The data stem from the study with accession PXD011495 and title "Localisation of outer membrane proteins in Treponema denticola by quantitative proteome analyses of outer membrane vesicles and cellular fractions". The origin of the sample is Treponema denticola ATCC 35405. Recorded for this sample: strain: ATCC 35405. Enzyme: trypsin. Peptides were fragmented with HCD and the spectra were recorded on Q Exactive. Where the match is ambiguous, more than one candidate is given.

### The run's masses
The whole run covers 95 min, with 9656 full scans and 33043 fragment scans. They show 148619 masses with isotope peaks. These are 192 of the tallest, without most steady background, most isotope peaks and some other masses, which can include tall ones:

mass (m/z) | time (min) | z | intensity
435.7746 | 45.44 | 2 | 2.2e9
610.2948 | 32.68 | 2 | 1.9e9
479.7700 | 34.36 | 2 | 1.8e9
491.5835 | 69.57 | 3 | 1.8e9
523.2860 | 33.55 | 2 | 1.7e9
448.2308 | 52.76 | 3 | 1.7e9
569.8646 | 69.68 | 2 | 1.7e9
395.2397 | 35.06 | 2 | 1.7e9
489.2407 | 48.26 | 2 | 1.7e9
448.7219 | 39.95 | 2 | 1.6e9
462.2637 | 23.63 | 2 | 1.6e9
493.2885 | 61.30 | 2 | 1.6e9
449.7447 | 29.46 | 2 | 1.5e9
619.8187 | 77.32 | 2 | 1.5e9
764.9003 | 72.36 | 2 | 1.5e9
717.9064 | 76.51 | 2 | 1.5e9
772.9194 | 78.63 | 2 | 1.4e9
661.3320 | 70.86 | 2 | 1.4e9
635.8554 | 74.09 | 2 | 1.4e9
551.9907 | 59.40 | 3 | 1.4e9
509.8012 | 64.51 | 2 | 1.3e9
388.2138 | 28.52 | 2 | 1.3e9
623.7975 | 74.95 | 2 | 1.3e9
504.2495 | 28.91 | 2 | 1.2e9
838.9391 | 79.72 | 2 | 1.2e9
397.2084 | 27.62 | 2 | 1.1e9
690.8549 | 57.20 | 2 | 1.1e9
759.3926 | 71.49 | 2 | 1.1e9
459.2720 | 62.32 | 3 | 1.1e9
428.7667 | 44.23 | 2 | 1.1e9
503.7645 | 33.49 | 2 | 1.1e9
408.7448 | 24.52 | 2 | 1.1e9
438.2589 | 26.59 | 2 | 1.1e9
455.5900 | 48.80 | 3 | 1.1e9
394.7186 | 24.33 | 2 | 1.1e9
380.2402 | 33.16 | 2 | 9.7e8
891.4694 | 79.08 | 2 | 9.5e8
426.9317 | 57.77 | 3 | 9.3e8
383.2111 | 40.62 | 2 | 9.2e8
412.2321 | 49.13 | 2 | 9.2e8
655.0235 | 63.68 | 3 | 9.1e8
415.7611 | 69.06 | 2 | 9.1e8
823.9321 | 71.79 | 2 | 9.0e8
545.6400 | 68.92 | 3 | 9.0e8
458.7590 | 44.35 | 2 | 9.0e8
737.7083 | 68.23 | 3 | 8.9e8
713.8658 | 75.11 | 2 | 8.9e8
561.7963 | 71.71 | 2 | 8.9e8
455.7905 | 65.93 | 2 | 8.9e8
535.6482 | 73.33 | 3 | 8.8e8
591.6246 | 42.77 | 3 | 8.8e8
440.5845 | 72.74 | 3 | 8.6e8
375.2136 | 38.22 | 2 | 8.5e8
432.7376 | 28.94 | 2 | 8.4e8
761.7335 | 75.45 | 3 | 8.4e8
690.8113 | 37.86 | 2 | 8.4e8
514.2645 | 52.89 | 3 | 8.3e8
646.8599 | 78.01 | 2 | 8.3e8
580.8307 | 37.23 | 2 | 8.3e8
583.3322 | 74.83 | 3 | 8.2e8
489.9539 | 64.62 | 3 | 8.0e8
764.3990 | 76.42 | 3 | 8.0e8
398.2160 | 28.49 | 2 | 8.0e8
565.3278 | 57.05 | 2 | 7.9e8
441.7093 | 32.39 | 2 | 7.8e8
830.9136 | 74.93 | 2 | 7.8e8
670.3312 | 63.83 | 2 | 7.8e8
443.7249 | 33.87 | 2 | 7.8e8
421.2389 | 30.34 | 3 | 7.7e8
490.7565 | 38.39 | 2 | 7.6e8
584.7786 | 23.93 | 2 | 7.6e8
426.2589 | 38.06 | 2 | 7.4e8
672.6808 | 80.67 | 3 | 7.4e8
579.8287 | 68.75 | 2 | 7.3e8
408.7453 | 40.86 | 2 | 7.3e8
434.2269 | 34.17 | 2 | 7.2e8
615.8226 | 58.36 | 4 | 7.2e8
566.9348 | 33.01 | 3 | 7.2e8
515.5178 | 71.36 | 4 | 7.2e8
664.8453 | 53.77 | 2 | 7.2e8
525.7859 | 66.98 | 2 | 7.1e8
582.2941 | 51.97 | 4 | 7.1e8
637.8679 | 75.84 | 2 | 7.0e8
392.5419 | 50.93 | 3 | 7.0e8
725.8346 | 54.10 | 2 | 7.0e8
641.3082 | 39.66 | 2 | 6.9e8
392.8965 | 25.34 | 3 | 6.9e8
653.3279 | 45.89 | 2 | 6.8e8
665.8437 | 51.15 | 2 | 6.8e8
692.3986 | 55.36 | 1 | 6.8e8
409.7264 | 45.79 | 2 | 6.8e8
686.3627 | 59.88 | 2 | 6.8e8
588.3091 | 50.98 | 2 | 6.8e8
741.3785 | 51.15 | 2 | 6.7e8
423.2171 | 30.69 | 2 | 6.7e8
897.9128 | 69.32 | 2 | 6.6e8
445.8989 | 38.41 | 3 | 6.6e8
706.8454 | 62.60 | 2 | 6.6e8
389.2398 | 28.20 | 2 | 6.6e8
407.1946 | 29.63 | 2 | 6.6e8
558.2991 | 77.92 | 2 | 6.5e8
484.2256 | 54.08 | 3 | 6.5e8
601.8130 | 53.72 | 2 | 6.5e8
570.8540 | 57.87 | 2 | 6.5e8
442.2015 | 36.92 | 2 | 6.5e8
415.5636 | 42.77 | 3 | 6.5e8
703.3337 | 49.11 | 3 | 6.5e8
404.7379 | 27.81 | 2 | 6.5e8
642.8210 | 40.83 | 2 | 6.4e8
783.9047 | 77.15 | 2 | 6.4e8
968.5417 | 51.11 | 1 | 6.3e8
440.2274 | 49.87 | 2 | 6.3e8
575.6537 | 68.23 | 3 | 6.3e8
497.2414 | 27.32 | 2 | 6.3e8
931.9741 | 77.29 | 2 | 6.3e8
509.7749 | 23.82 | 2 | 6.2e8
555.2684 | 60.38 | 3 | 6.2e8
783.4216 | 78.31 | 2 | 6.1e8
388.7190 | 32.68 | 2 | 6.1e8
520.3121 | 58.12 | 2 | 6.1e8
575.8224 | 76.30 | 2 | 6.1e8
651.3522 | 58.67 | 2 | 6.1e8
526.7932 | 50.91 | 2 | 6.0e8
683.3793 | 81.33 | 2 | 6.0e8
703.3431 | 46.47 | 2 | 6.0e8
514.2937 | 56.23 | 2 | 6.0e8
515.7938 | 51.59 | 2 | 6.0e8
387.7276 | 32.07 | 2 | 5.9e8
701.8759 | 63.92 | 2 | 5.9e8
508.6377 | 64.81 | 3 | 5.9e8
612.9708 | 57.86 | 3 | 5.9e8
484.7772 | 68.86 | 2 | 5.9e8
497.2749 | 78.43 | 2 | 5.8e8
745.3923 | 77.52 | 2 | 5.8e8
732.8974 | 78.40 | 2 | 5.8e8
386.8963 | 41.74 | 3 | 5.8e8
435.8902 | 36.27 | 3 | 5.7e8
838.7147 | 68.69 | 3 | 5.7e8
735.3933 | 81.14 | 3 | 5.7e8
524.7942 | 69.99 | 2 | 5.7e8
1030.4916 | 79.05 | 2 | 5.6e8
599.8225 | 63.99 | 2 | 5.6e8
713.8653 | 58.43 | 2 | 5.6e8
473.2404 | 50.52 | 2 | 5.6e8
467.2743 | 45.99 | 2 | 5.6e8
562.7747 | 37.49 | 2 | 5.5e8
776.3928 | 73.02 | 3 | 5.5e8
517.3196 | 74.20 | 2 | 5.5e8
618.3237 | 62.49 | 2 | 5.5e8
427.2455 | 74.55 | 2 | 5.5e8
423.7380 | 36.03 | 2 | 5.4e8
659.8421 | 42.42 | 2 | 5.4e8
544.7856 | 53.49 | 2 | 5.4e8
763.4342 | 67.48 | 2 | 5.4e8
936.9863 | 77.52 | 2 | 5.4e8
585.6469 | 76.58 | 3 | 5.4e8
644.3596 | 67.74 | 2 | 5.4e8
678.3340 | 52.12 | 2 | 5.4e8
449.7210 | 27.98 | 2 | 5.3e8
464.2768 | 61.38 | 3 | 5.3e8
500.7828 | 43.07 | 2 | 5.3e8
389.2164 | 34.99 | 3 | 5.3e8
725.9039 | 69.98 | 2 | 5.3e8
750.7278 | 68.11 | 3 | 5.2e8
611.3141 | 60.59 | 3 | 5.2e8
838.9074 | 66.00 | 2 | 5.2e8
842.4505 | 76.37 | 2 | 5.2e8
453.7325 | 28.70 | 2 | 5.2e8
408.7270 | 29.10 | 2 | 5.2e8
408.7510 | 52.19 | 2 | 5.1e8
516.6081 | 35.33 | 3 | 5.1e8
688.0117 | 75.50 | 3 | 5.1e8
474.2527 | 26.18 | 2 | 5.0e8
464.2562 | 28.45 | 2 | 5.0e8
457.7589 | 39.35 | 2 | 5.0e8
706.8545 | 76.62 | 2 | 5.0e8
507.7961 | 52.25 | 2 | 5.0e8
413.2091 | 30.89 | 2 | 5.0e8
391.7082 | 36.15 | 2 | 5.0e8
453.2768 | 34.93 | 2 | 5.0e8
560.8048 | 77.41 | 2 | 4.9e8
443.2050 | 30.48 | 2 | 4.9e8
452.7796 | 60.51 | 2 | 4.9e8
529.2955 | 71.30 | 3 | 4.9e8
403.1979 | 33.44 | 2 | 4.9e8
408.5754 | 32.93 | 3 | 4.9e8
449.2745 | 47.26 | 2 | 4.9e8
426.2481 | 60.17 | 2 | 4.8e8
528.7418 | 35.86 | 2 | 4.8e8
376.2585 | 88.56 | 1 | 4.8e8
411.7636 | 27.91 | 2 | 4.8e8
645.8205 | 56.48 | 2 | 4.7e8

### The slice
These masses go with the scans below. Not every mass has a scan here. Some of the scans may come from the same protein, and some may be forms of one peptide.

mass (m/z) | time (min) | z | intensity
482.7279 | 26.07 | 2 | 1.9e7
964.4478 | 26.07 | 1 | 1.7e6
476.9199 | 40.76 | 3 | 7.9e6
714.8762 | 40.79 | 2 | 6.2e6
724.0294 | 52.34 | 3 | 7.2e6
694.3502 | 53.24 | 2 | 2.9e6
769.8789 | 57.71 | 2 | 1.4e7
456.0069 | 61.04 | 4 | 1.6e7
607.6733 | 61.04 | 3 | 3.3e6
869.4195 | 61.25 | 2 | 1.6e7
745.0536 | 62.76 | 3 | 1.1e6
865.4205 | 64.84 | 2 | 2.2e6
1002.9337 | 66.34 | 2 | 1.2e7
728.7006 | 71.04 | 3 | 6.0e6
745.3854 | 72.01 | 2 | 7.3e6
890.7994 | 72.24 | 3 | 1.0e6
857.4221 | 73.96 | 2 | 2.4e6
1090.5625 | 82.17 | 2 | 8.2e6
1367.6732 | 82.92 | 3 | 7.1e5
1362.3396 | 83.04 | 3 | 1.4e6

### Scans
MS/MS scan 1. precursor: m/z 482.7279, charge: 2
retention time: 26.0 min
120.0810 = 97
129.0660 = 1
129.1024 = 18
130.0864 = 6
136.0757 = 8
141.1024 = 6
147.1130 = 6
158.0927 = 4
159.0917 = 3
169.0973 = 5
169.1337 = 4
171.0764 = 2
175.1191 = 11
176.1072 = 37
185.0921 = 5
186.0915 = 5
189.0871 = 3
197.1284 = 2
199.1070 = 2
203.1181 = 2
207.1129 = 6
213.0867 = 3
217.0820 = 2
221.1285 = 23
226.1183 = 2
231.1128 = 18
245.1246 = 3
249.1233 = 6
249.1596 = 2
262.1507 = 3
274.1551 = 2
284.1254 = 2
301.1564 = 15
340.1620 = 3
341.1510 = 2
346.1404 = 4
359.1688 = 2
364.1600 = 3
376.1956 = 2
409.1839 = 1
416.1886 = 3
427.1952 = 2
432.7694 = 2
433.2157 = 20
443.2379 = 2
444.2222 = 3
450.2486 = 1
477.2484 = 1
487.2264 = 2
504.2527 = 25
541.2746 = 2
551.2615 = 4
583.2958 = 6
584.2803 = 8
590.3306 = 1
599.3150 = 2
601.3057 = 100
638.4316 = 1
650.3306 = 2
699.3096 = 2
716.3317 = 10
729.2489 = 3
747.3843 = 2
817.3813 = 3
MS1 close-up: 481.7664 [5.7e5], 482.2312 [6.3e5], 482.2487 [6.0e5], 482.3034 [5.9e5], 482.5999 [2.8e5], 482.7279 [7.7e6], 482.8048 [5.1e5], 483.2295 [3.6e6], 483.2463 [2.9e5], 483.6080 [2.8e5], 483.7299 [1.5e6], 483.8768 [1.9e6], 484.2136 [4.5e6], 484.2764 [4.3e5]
Top hit: FTDPAGNSR (confidence 99%)
Peaks accounted for:
601.3057	y6
120.0810	Imm-F
504.2527	y5
221.1285	a2
433.2157	y4
231.1128	b2-18
301.1564	y6(2+)
175.1191	y1
716.3317	y7
584.2803	y6-17
141.1024	PA-28 internal
583.2958	y6-18
249.1233	b2
185.0921	DP-28 internal
169.0973	PA internal
158.0927	y1-17
346.1404	b3-18
817.3813	y8
340.1620	PAGN internal
245.1246	y2-17
213.0867	DP internal
262.1507	y2
416.1886	y4-17
189.0871	TD-28 internal
226.1183	PAG internal
359.1688	y3-17
427.1952	PAGNS internal
487.2264	y5-17
699.3096	y7-17
217.0820	TD internal
284.1254	DPA internal
376.1956	y3
129.0660	AG internal

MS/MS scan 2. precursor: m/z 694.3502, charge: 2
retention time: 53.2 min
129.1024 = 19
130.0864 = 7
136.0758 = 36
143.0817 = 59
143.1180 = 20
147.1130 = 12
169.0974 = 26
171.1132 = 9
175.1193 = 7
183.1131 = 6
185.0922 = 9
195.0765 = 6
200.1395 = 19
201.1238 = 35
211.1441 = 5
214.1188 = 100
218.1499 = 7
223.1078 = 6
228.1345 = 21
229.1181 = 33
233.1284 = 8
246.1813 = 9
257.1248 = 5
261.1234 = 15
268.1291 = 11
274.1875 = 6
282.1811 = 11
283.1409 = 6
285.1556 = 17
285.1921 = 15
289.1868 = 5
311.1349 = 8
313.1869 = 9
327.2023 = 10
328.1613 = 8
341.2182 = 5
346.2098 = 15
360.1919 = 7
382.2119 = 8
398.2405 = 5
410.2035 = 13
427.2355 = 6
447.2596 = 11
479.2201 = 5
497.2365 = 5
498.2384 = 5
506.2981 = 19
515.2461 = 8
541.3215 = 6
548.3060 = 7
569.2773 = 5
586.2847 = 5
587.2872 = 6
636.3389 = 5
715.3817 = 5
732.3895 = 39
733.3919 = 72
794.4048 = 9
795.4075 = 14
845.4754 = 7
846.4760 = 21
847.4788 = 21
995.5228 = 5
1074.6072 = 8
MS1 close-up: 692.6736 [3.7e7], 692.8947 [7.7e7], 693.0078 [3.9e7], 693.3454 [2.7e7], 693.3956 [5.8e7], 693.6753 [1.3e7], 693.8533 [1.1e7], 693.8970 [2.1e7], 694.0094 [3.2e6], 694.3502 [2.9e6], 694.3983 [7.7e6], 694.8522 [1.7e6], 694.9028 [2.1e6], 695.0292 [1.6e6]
Top hit: VEYSLGSGSPYVK as its M+2 isotope (confidence 75%)
Peaks accounted for:
136.0758	Imm-Y
201.1238	a2
229.1181	b2
506.2981	y4
129.1024	y1-18
795.4075	y8+i
147.1130	y1
794.4048	y8
246.1813	y2
360.1919	y7-18(2+)
130.0864	y1-17

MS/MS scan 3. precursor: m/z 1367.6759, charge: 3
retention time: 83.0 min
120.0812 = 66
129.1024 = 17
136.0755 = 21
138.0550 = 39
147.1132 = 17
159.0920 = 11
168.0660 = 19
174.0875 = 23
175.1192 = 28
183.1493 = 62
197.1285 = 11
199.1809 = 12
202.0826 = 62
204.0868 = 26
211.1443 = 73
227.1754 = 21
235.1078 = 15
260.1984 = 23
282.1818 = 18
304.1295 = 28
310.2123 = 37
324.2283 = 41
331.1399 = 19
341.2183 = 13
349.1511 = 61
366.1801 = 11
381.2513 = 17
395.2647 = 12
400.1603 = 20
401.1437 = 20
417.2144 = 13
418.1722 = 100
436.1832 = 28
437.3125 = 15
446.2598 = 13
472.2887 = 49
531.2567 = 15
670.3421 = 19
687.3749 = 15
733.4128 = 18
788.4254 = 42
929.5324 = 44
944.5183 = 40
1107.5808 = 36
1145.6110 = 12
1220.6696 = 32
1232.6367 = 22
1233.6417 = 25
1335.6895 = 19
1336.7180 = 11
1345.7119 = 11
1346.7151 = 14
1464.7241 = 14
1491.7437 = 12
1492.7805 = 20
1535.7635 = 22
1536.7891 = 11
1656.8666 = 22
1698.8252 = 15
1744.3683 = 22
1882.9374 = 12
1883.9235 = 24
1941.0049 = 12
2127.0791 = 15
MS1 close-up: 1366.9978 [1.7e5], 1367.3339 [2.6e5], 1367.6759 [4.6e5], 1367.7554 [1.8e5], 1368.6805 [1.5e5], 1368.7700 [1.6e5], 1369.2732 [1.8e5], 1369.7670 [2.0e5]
Top hit: NSFSIPILLSELTDNEHEITM(ox)YAEDIYGVTSQPVTR as its M+2 isotope (confidence 85%)
Peaks accounted for:
418.1722	b4-18
211.1443	IP internal
120.0812	Imm-F
183.1493	IP-28 internal
202.0826	b2
349.1511	b3
472.2887	y4
788.4254	y7
324.2283	IPI internal
944.5183	y9
1107.5808	y10
1220.6696	y11
175.1192	y1
436.1832	b4
174.0875	a2
1535.7635	y14
227.1754	IL internal
136.0755	Imm-Y
331.1399	b3-18
1335.6895	y12
531.2567	b5-18
437.3125	IPIL internal
1698.8252	y15
687.3749	y6
235.1078	SF internal
1464.7241	y13
199.1809	IL-28 internal
197.1285	PV internal

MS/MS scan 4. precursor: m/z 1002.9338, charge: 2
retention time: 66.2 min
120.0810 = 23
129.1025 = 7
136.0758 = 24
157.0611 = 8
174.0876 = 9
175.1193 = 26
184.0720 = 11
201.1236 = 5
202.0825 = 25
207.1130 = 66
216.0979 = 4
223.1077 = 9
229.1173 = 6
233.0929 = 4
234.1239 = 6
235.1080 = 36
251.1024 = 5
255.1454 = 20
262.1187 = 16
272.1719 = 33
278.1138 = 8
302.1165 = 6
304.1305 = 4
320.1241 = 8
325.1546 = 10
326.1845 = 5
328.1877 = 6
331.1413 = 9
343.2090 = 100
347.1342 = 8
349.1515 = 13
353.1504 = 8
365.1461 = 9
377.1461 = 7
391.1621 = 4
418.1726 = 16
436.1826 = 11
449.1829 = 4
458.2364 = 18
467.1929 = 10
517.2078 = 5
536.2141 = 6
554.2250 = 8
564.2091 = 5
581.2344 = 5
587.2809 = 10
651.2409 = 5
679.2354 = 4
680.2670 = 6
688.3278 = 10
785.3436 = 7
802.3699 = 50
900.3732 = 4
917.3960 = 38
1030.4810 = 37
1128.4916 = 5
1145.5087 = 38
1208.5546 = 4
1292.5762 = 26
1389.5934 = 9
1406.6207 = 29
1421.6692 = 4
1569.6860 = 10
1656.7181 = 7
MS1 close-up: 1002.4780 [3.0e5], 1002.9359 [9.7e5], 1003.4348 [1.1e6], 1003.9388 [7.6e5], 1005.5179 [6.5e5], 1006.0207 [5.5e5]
Top hit: SFNSYNFDIDNTEDAPR (confidence 99%)
Peaks accounted for:
343.2090	y3
207.1130	a2
802.3699	y7
1145.5087	y10
917.3960	y8
1030.4810	y9
235.1080	b2
272.1719	y2
1406.6207	y12
1292.5762	y11
175.1193	y1
202.0825	NS internal
136.0758	Imm-Y
120.0810	Imm-F
255.1454	y2-17
458.2364	y4
418.1726	b4-18
262.1187	FN internal
349.1515	b3
436.1826	b4
184.0720	NS-18 internal
688.3278	y6
587.2809	y5
1569.6860	y13
331.1413	b3-18
365.1461	NSY internal
1389.5934	y12-17
223.1077	SY-28 internal
174.0876	NS-28 internal
347.1342	NSY-18 internal
278.1138	YN internal
377.1461	NFD internal
785.3436	y13(2+)
1656.7181	y14
234.1239	FN-28 internal
229.1173	DI internal
581.2344	b5-18
251.1024	SY internal
201.1236	DI-28 internal
326.1845	y3-17
1128.4916	y10-17
900.3732	y8-17
216.0979	NT internal
233.0929	SY-18 internal

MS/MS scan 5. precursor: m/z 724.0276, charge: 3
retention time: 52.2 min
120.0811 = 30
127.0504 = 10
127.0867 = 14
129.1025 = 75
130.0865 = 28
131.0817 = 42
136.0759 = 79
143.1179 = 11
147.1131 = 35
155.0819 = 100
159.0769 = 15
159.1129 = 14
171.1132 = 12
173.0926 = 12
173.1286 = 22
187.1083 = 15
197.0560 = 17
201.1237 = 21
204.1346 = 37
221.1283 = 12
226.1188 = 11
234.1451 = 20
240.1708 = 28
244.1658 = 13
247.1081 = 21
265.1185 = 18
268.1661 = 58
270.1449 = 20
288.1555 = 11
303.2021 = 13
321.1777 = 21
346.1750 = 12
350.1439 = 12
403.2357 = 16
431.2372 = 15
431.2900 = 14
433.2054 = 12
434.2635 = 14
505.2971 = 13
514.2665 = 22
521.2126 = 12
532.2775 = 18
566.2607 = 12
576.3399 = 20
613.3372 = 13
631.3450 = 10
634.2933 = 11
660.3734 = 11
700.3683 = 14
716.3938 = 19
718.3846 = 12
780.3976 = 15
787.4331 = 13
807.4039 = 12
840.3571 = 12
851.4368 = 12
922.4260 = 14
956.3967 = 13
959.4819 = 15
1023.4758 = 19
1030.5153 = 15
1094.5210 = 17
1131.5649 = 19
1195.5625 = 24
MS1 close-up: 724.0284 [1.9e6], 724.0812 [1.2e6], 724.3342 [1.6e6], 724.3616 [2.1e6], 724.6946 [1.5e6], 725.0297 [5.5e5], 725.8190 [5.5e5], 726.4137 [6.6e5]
Top hit: SAPGIYTVSVTATDM(ox)NDKVGK (confidence 99%)
Peaks accounted for:
136.0759	Imm-Y
129.1025	y1-18
268.1661	PGI internal
131.0817	a2
204.1346	y2
147.1131	y1
130.0865	y1-17
1195.5625	y11
270.1449	TVS-18 internal
1023.4758	y9
1131.5649	y11-64
532.2775	PGIYT internal
1094.5210	y10
159.0769	b2
187.1083	y2-17
959.4819	y9-64
1030.5153	y10-64
431.2900	y4
922.4260	y8
303.2021	y3
807.4039	y7
226.1188	APG internal
288.1555	TVS internal
660.3734	y6
631.3450	PGIYTV internal

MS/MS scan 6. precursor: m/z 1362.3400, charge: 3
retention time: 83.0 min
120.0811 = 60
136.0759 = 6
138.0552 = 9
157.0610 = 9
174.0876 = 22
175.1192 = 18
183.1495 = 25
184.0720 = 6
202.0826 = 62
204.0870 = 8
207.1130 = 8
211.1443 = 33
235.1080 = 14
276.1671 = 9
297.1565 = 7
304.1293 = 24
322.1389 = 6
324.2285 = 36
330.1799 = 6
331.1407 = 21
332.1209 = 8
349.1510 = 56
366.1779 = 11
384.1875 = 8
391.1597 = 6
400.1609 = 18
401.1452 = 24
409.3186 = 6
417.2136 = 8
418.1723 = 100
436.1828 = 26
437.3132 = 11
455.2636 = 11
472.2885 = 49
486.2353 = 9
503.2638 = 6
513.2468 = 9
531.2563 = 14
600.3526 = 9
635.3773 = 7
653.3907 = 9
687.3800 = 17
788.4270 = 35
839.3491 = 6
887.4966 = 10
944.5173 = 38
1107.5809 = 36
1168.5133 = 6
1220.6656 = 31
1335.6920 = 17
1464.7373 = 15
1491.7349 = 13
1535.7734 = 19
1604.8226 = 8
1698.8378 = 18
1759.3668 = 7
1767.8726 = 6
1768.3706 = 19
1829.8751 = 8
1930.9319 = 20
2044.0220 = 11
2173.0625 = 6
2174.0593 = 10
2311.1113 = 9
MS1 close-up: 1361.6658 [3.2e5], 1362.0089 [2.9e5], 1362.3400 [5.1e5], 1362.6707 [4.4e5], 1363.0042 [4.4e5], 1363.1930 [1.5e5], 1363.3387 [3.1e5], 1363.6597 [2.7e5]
Top hit: NSFSIPILLSELTDNEHEITMYAEDIYGVTSQPVTR as its M+2 isotope (confidence 95%)
Peaks accounted for:
418.1723	b4-18
202.0826	b2
120.0811	Imm-F
349.1510	b3
472.2885	y4
944.5173	y9
324.2285	IPI internal
1107.5809	y10
788.4270	y7
211.1443	IP internal
1220.6656	y11
436.1828	b4
183.1495	IP-28 internal
304.1293	SFS-18 internal
174.0876	a2
331.1407	b3-18
1930.9319	y17
1768.3706	y31(2+)+i
1535.7734	y14
1698.8378	y15
175.1192	y1
1335.6920	y12
687.3800	y6
1464.7373	y13
235.1080	SF internal
531.2563	b5-18
437.3132	IPIL internal
455.2636	y4-17
2044.0220	y18
2174.0593	y19+i
887.4966	y8
653.3907	PILLSE internal
276.1671	y2
600.3526	y5
332.1209	b3-17
1829.8751	y16
207.1130	SF-28 internal
1759.3668	y31-17(2+)
136.0759	Imm-Y
322.1389	SFS internal
2173.0625	y19
184.0720	b2-18
1767.8726	y31(2+)

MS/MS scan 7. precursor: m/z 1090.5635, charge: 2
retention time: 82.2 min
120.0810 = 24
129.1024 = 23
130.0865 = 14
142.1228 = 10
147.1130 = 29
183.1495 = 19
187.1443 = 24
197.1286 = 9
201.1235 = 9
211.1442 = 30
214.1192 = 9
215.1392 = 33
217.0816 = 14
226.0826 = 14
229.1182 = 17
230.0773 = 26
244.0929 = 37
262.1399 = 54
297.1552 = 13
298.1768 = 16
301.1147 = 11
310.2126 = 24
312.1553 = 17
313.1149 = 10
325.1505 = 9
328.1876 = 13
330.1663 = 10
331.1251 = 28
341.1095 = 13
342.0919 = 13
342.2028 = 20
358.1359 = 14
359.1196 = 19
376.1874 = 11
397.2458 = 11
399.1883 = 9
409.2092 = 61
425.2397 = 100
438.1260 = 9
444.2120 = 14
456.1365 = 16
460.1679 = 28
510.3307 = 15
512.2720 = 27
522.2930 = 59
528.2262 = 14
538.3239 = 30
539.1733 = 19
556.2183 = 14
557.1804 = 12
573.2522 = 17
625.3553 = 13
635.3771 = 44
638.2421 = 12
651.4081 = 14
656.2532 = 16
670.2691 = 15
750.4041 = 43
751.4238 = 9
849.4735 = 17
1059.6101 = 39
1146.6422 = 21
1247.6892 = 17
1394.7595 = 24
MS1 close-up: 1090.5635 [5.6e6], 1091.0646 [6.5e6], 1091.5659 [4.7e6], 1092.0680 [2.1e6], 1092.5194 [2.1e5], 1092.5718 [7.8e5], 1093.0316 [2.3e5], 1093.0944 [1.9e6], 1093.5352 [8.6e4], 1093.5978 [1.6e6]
Top hit: ITDNEGGVFTSPLVDILFDK (confidence 99%)
Peaks accounted for:
425.2397	PLVD internal
409.2092	y3
522.2930	y4
262.1399	y2
635.3771	y5
750.4041	y6
1059.6101	y9
244.0929	NE internal
215.1392	b2
538.3239	PLVDI internal
211.1442	PL internal
147.1130	y1
331.1251	TDN internal
460.1679	TDNE internal
230.0773	DN internal
310.2126	PLV internal
187.1443	a2
120.0810	Imm-F
1394.7595	y12
129.1024	y1-18
1146.6422	y10
342.2028	DIL internal
359.1196	DNE internal
183.1495	PL-28 internal
573.2522	b5
312.1553	b3-18
1247.6892	y11
849.4735	y7
229.1182	DI internal
298.1768	SPL internal
670.2691	b7-17
130.0865	y1-17
651.4081	PLVDIL internal
217.0816	TD internal
226.0826	NE-18 internal
444.2120	b4
358.1359	NEGG internal
341.1095	DNE-18 internal
328.1876	LVD internal
397.2458	SPLV internal
376.1874	LFD internal
301.1147	NEG internal
313.1149	TDN-18 internal
330.1663	b3
197.1286	b2-18
214.1192	GGV internal
201.1235	DI-28 internal

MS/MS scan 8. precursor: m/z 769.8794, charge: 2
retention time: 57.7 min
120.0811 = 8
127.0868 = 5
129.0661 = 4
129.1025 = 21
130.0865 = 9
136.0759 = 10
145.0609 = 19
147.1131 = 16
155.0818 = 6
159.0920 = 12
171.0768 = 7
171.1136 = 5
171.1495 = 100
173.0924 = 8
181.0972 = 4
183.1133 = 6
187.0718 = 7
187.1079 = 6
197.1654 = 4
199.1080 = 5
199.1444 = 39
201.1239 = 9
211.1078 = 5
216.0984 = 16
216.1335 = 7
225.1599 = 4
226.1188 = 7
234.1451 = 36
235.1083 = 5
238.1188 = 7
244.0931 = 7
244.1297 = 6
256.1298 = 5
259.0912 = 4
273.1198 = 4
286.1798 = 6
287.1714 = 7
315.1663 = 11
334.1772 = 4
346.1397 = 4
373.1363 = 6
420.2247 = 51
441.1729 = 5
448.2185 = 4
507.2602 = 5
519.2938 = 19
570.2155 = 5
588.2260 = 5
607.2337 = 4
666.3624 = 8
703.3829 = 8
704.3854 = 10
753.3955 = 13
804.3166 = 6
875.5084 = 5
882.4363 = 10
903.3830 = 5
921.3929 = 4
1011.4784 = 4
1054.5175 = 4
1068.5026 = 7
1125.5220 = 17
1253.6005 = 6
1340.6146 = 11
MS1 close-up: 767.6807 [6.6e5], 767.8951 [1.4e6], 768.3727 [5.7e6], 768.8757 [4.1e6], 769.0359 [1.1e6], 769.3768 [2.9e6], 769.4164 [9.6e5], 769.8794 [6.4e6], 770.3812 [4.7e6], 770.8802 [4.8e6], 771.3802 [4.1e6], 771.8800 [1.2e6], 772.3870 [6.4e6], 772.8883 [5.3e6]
Top hit: VVSGAGGEESFVWSK (confidence 99%)
Peaks accounted for:
171.1495	a2
420.2247	y3
199.1444	b2
234.1451	y2
129.1025	y1-18
519.2938	y4
145.0609	SG internal
1125.5220	y10
147.1131	y1
216.0984	SGA internal
753.3955	y6
159.0920	Imm-W
1340.6146	y13
315.1663	VSGA internal
882.4363	y7
130.0865	y1-17
666.3624	y5
120.0811	Imm-F
216.1335	y2-18
1068.5026	y9
244.0931	GGE internal
187.0718	GE internal
226.1188	VSG-18 internal
286.1798	b3
187.1079	VS internal
373.1363	GGEE internal
244.1297	VSG internal
235.1083	SF internal
259.0912	EE internal
273.1198	SGAG internal
1011.4784	y8
334.1772	SFV internal
129.0661	GA internal

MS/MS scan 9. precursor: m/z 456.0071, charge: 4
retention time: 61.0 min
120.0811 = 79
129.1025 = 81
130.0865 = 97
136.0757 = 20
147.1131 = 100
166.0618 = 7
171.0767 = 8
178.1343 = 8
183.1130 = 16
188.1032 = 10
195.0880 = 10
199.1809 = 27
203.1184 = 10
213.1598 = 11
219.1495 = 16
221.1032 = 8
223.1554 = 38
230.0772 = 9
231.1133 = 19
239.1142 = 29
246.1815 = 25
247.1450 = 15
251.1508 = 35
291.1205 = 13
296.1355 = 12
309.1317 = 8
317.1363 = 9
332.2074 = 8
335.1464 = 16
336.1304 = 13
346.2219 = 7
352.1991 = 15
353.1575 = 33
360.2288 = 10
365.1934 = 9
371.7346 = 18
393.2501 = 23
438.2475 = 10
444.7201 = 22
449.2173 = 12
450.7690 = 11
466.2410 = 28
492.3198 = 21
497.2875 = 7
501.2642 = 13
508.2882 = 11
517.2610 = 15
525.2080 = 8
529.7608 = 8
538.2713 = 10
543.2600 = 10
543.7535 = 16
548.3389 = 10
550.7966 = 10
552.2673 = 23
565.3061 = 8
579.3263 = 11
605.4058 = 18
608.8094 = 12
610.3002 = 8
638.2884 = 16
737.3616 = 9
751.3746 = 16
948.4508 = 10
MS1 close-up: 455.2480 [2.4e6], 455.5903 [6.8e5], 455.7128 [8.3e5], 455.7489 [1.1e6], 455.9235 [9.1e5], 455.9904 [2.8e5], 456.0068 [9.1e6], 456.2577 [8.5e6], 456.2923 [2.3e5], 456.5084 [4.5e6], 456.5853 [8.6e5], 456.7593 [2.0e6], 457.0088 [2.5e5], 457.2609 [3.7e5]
Top hit: INTHIINDGTHIVFVK (confidence 99%)
Peaks accounted for:
147.1131	y1
130.0865	y1-17
129.1025	y1-18
120.0811	Imm-F
353.1575	NTH internal
466.2410	b4
246.1815	y2
393.2501	y3
492.3198	y4
605.4058	y5
371.7346	y6(2+)
335.1464	NTH-18 internal
352.1991	THI internal
296.1355	GTH internal
449.2173	b4-17
608.8094	b11(2+)
579.3263	b5
450.7690	y8(2+)
508.2882	y9(2+)
438.2475	a4
360.2288	IVF internal
565.3061	y10(2+)
497.2875	HIVF internal

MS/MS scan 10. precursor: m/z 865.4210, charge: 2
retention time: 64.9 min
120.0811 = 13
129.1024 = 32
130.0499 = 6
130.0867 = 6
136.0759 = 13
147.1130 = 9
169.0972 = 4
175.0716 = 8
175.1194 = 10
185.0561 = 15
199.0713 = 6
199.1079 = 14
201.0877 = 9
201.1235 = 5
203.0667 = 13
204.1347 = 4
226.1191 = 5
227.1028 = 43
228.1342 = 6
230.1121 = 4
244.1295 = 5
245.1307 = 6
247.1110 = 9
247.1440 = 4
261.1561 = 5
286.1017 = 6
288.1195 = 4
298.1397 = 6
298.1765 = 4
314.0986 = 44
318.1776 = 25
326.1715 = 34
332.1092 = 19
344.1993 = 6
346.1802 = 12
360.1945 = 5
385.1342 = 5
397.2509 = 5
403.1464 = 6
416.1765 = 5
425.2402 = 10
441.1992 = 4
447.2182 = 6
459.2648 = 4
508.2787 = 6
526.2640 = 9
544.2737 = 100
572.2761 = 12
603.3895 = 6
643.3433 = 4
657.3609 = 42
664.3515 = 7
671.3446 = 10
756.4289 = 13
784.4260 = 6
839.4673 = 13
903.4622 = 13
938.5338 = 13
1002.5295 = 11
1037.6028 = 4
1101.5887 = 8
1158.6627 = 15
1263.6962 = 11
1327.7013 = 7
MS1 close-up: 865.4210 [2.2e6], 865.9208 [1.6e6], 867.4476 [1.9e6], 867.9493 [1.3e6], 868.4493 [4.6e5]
Top hit: DSEAPEVVM(ox)VLPEGGGK (confidence 99%)
Peaks accounted for:
544.2737	y6
314.0986	b3-18
227.1028	PE internal
657.3609	y7
326.1715	PEV internal
129.1024	y1-18
318.1776	y4
332.1092	b3
185.0561	b2-18
199.1079	PE-28 internal
938.5338	y10-64
756.4289	y8
903.4622	y9
203.0667	b2
839.4673	y9-64
572.2761	PEVVM(ox) internal
346.1802	VVM(ox) internal
1263.6962	y13-64
1002.5295	y10
425.2402	PEVV internal
671.3446	PEVVM(ox)V internal
147.1130	y1
201.0877	EA internal
247.1110	VM(ox) internal
526.2640	y6-18
175.0716	a2
664.3515	y13(2+)
1327.7013	y13
403.1464	b4
130.0867	y1-17
447.2182	y5
298.1397	EAP internal
261.1561	y3
360.1945	M(ox)VL internal
385.1342	b4-18
244.1295	y3-17
169.0972	AP internal
1037.6028	y11-64
459.2648	VM(ox)VL internal
204.1347	y2
288.1195	SEA internal

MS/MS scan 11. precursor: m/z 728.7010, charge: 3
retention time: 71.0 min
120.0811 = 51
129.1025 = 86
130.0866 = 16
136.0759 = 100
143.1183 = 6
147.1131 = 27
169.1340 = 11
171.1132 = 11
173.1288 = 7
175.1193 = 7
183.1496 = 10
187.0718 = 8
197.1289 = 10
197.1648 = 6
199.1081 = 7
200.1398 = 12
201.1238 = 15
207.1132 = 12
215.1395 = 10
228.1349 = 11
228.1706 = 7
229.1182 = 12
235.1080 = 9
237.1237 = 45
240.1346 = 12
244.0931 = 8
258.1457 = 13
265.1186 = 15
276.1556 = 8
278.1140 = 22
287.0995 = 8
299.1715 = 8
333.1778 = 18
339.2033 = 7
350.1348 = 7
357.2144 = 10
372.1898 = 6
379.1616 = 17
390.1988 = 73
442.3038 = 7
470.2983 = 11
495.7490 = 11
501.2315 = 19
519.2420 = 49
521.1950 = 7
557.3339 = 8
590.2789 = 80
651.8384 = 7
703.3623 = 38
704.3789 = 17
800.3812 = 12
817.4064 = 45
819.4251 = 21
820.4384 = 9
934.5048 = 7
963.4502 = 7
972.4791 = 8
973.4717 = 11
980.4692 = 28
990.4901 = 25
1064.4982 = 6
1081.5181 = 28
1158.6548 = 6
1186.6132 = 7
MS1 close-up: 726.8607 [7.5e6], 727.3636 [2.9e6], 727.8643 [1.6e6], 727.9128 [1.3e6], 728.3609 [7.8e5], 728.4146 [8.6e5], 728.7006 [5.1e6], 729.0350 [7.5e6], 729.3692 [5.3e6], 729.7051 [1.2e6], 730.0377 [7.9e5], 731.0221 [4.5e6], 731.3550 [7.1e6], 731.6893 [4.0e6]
Top hit: KVELSFDNGLTYNLAEGGEK (confidence 99%)
Peaks accounted for:
136.0759	Imm-Y
129.1025	y1-18
590.2789	y6
390.1988	y4
120.0811	Imm-F
519.2420	y5
237.1237	TY-28 internal
817.4064	y8
703.3623	y7
980.4692	y9
1081.5181	y10
147.1131	y1
990.4901	b9
278.1140	YN internal
819.4251	b7
501.2315	y5-18
333.1778	y3
379.1616	TYN internal
130.0866	y1-17
265.1186	TY internal
201.1238	LS internal
258.1457	y2-18
200.1398	NL-28 internal
800.3812	y8-17
229.1182	VE internal
207.1132	SF-28 internal
495.7490	b9(2+)
470.2983	b4
228.1349	NL internal
171.1132	GL internal
973.4717	b9-17
215.1395	LT internal
357.2144	b3
197.1289	LT-18 internal
235.1080	SF internal
244.0931	EGG internal
557.3339	b5
276.1556	y2
187.0718	EG internal
287.0995	DNG internal
972.4791	b9-18
299.1715	NLA internal
339.2033	b3-18
228.1706	b2
1186.6132	b11-18
173.1288	LS-28 internal
350.1348	SFD internal
963.4502	y9-17
442.3038	a4
372.1898	y4-18
1064.4982	y10-17
143.1183	GL-28 internal

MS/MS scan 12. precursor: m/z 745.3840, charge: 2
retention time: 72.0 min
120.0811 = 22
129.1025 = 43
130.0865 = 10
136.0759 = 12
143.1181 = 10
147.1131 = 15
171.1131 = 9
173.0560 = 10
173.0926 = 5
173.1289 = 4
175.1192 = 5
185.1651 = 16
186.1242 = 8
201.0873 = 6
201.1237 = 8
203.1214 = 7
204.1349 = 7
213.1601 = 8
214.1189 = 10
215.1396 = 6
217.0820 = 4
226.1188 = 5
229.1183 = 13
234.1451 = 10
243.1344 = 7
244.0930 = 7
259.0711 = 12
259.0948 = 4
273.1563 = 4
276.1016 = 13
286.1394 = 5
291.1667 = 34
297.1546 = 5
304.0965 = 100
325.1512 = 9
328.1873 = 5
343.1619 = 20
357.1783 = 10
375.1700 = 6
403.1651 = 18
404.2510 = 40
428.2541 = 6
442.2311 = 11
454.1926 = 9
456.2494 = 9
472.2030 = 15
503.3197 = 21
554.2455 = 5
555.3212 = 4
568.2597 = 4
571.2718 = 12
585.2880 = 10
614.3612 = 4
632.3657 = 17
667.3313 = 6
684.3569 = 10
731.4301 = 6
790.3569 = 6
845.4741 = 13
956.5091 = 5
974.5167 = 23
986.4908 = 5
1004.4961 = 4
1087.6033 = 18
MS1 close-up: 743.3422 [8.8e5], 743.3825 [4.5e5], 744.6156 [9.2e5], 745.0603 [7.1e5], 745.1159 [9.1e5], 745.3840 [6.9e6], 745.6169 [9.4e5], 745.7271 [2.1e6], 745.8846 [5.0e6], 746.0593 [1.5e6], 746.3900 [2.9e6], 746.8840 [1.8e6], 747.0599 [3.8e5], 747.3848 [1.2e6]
Top hit: DGMVIENVEVIGSK (confidence 99%)
Peaks accounted for:
304.0965	b3
129.1025	y1-18
404.2510	y4
291.1667	y3
974.5167	y9
503.3197	y5
343.1619	ENV internal
403.1651	b4
1087.6033	y10
632.3657	y6
185.1651	VI-28 internal
147.1131	y1
472.2030	ENVE internal
276.1016	a3
229.1183	VE internal
845.4741	y8
442.2311	NVEV internal
357.1783	IEN internal
173.0560	b2
130.0865	y1-17
214.1189	NV internal
234.1451	y2
143.1181	IG-28 internal
325.1512	ENV-18 internal
171.1131	IG internal
456.2494	VIEN internal
201.1237	VE-28 internal
213.1601	VI internal
186.1242	NV-28 internal
244.0930	EN internal
243.1344	IE internal
375.1700	a4
215.1396	IE-28 internal
731.4301	y7
328.1873	VEV internal
956.5091	y9-18
273.1563	y3-18

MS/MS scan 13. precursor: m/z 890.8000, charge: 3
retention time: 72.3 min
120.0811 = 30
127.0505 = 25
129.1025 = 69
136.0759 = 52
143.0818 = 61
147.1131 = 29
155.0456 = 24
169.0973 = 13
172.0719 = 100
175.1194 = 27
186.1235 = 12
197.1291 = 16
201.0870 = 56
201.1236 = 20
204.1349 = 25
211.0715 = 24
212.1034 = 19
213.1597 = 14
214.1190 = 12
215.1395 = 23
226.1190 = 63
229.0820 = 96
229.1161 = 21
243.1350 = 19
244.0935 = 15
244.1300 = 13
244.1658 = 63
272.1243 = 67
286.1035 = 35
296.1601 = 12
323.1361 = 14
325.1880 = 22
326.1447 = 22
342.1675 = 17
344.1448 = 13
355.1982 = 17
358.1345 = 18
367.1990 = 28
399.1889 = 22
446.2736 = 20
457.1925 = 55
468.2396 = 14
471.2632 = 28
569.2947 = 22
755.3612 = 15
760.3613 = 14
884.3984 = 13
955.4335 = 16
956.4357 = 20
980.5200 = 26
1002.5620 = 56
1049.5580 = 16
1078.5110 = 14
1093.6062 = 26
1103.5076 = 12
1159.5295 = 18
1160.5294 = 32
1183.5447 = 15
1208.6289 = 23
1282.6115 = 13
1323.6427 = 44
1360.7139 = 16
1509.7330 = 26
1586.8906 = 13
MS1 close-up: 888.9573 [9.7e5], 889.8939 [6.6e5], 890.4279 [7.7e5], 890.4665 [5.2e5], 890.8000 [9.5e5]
Top hit: GNVN(deam)ENNQIVLLDDKPLTGVYQPK as its M+1 isotope (confidence 25%); else GNVNENN(deam)QIVLLDDKPLTGVYQPK as its M+1 isotope (confidence 20%); else GNVNEN(deam)NQIVLLDDKPLTGVYQPK as its M+1 isotope (confidence 20%); else GN(deam)VNENNQIVLLDDKPLTGVYQPK as its M+1 isotope (confidence 10%)
Fragments explained for the leading candidate:
172.0719	b2
129.1025	y1-18
244.1658	y2
1002.5620	y9
136.0759	Imm-Y
147.1131	y1
155.0456	b2-17
358.1345	ENN internal
355.1982	y3-17
1360.7139	y12
1586.8906	y14
344.1448	VN(deam)E internal

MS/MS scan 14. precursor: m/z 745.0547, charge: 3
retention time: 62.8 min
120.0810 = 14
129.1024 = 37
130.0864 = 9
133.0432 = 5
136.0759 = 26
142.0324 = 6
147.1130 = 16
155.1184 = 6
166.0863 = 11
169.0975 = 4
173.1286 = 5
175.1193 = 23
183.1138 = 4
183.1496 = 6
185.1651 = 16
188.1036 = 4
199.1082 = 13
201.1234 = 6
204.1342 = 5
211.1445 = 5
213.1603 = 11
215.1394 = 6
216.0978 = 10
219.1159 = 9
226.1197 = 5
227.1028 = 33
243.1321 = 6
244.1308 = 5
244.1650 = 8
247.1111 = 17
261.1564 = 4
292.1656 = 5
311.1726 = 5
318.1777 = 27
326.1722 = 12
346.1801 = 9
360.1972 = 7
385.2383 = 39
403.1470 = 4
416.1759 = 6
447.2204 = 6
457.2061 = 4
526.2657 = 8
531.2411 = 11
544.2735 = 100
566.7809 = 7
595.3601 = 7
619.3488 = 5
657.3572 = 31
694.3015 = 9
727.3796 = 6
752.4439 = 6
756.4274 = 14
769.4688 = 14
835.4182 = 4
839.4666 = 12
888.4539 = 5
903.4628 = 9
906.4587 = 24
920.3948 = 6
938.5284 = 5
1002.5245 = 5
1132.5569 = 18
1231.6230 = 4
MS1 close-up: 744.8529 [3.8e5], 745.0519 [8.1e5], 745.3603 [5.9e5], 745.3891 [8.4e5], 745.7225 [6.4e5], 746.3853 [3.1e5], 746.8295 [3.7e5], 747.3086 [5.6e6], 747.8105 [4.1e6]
Against scan 10, the neutral mass is about 503.31 Da heavier. Shared peaks include that scan's y3, y4, y5, y6, y7, y8, y9 and y10. Shifted by that mass: scan 10's b3 to 835.4182 (b7 here), b4 to 906.4587 (b8 here).
Top hit: VLYKDSEAPEVVM(ox)VLPEGGGK (confidence 99%)
Peaks accounted for:
544.2735	y6
129.1024	y1-18
227.1028	PE internal
657.3572	y7
318.1777	y4
136.0759	Imm-Y
906.4587	b8
1132.5569	b10
247.1111	VM(ox) internal
147.1130	y1
185.1651	a2
756.4274	y8
199.1082	PE-28 internal
326.1722	PEV internal
839.4666	y9-64
213.1603	b2
346.1801	VVM(ox) internal
903.4628	y9
130.0864	y1-17
219.1159	VM(ox)-28 internal
526.2657	y6-18
360.1972	M(ox)VL internal
566.7809	b10(2+)
447.2204	y5
183.1496	LP-28 internal
211.1445	LP internal
292.1656	YK internal
1002.5245	y10
888.4539	b8-18
244.1308	y3-17
204.1342	y2
619.3488	b5
938.5284	y10-64
1231.6230	b11
261.1564	y3
403.1470	DSEA internal
169.0975	AP internal
835.4182	b7

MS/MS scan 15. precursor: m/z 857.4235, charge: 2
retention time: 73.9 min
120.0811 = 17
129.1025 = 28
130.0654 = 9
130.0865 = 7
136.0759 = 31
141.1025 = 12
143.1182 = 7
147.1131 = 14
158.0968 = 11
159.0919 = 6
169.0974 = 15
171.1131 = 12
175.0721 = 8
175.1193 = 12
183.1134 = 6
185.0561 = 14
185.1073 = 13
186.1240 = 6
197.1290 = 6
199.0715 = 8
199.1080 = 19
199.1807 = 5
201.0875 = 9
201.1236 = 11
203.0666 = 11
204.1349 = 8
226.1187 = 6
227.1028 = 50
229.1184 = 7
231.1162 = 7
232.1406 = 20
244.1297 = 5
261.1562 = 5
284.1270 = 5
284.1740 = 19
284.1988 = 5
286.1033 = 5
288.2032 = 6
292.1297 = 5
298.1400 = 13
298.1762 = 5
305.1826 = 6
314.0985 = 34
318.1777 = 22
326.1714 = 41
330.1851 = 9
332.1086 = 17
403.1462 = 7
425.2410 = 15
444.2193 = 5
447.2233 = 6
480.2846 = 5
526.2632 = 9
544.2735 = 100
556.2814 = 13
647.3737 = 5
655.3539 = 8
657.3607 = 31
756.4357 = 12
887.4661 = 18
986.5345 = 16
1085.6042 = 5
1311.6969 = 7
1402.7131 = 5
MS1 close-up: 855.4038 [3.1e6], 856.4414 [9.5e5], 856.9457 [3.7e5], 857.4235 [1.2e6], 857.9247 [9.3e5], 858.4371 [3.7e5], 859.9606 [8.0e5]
Compared with scan 10, this peptide measures about 16.00 Da lighter. Recurring here: that scan's b4, y1, y2, y3, y4, y5, y6 and y7. Shifted by that mass: that scan's y9 to 887.4661, y10 to 986.5345, y13 to 1311.6969.
Top hit: DSEAPEVVMVLPEGGGK (confidence 99%)
Peaks accounted for:
544.2735	y6
227.1028	PE internal
326.1714	PEV internal
314.0985	b3-18
657.3607	y7
129.1025	y1-18
318.1777	y4
199.1080	PE-28 internal
887.4661	y9
332.1086	b3
986.5345	y10
169.0974	AP internal
425.2410	PEVV internal
147.1131	y1
185.0561	b2-18
298.1400	EAP internal
556.2814	PEVVM internal
141.1025	AP-28 internal
203.0666	b2
201.1236	EV-28 internal
201.0875	EA internal
330.1851	VVM internal
526.2632	y6-18
655.3539	PEVVMV internal
204.1349	y2
175.0721	a2
130.0865	y1-17
1311.6969	y13
231.1162	VM internal
229.1184	EV internal
403.1462	b4
186.1240	y2-18
447.2233	y5
1085.6042	y11
261.1562	y3
284.1270	PEG internal
244.1297	y3-17

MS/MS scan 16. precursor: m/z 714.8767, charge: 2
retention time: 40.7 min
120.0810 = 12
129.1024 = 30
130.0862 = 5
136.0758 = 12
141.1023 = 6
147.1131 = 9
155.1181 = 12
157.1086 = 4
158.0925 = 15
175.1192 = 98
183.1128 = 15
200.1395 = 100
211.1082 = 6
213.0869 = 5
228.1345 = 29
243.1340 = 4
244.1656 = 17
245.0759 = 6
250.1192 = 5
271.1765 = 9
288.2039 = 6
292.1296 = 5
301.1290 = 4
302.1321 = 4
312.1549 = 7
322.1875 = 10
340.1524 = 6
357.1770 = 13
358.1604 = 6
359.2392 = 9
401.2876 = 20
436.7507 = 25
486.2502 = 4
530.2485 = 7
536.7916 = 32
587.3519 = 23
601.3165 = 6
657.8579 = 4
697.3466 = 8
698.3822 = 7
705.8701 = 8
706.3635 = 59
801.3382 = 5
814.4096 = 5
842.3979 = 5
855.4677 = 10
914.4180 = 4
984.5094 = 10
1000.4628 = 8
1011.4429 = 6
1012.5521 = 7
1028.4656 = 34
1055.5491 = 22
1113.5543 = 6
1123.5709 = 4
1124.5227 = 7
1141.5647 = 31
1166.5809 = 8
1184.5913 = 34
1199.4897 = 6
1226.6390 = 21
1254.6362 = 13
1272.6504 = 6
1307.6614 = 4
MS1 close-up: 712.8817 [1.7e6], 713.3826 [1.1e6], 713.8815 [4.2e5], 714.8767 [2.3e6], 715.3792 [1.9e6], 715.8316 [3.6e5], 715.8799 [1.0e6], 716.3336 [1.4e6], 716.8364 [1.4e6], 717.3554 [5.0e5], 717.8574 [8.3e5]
Top hit: NIEAEREGELIR (confidence 99%)
Peaks accounted for:
200.1395	a2
175.1192	y1
706.3635	precursor-17(2+)
1028.4656	b9
1184.5913	y10-17
536.7916	y9(2+)
228.1345	b2
436.7507	y7(2+)
587.3519	y5
1055.5491	y9-17
1226.6390	a11
401.2876	y3
158.0925	y1-17
357.1770	b3
1254.6362	b11
855.4677	y7-17
984.5094	y8-17
271.1765	y2-17
705.8701	precursor-18(2+)
698.3822	y6-18
1124.5227	b10-17
288.2039	y2
340.1524	b3-17
1011.4429	b9-17
211.1082	b2-17
601.3165	y10(2+)
814.4096	a7
842.3979	b7
243.1340	IE internal
157.1086	y1-18
657.8579	y11(2+)

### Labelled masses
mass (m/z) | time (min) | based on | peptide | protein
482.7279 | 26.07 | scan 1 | FTDPAGNSR | BNR domain protein (Q73J67)
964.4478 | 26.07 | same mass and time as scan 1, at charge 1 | FTDPAGNSR | BNR domain protein (Q73J67)
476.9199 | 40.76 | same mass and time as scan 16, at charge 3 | NIEAEREGELIR | BNR domain protein (Q73J67)
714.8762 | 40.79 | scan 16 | NIEAEREGELIR | BNR domain protein (Q73J67)
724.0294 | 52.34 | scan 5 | SAPGIYTVSVTATDM(ox)NDKVGK | BNR domain protein (Q73J67)
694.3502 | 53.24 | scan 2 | VEYSLGSGSPYVK as its M+2 isotope (uncertain) | BNR domain protein (Q73J67), if the peptide is right
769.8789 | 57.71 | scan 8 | VVSGAGGEESFVWSK | BNR domain protein (Q73J67)
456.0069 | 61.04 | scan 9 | INTHIINDGTHIVFVK | BNR domain protein (Q73J67)
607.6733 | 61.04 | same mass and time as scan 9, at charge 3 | INTHIINDGTHIVFVK | BNR domain protein (Q73J67)
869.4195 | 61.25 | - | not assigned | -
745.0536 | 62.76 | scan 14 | VLYKDSEAPEVVM(ox)VLPEGGGK | BNR domain protein (Q73J67)
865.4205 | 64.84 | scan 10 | DSEAPEVVM(ox)VLPEGGGK | BNR domain protein (Q73J67)
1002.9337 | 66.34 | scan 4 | SFNSYNFDIDNTEDAPR | BNR domain protein (Q73J67)
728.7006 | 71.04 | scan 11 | KVELSFDNGLTYNLAEGGEK | BNR domain protein (Q73J67)
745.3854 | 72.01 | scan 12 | DGMVIENVEVIGSK | BNR domain protein (Q73J67)
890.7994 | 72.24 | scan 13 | GNVN(deam)ENNQIVLLDDKPLTGVYQPK as its M+1 isotope (only a guess) | BNR domain protein (Q73J67), if the peptide is right
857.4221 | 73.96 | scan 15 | DSEAPEVVMVLPEGGGK | BNR domain protein (Q73J67)
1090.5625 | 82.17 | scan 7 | ITDNEGGVFTSPLVDILFDK | BNR domain protein (Q73J67)
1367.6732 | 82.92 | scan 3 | NSFSIPILLSELTDNEHEITM(ox)YAEDIYGVTSQPVTR as its M+2 isotope | BNR domain protein (Q73J67)
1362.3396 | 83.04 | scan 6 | NSFSIPILLSELTDNEHEITMYAEDIYGVTSQPVTR as its M+2 isotope | BNR domain protein (Q73J67)

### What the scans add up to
- Scans 1, 3, 4, 5, 6, 7, 8, 9, 10, 11, 12, 14, 15 and 16: 12 peptides of BNR domain protein (TDE_2709, Q73J67). These scans cover residues 525-545, 552-566, 591-616, 632-651, 736-756, 815-840, 887-922, 962-981 and 986-1001 of its 1554 residues. Scans 2 and 13 may belong here too.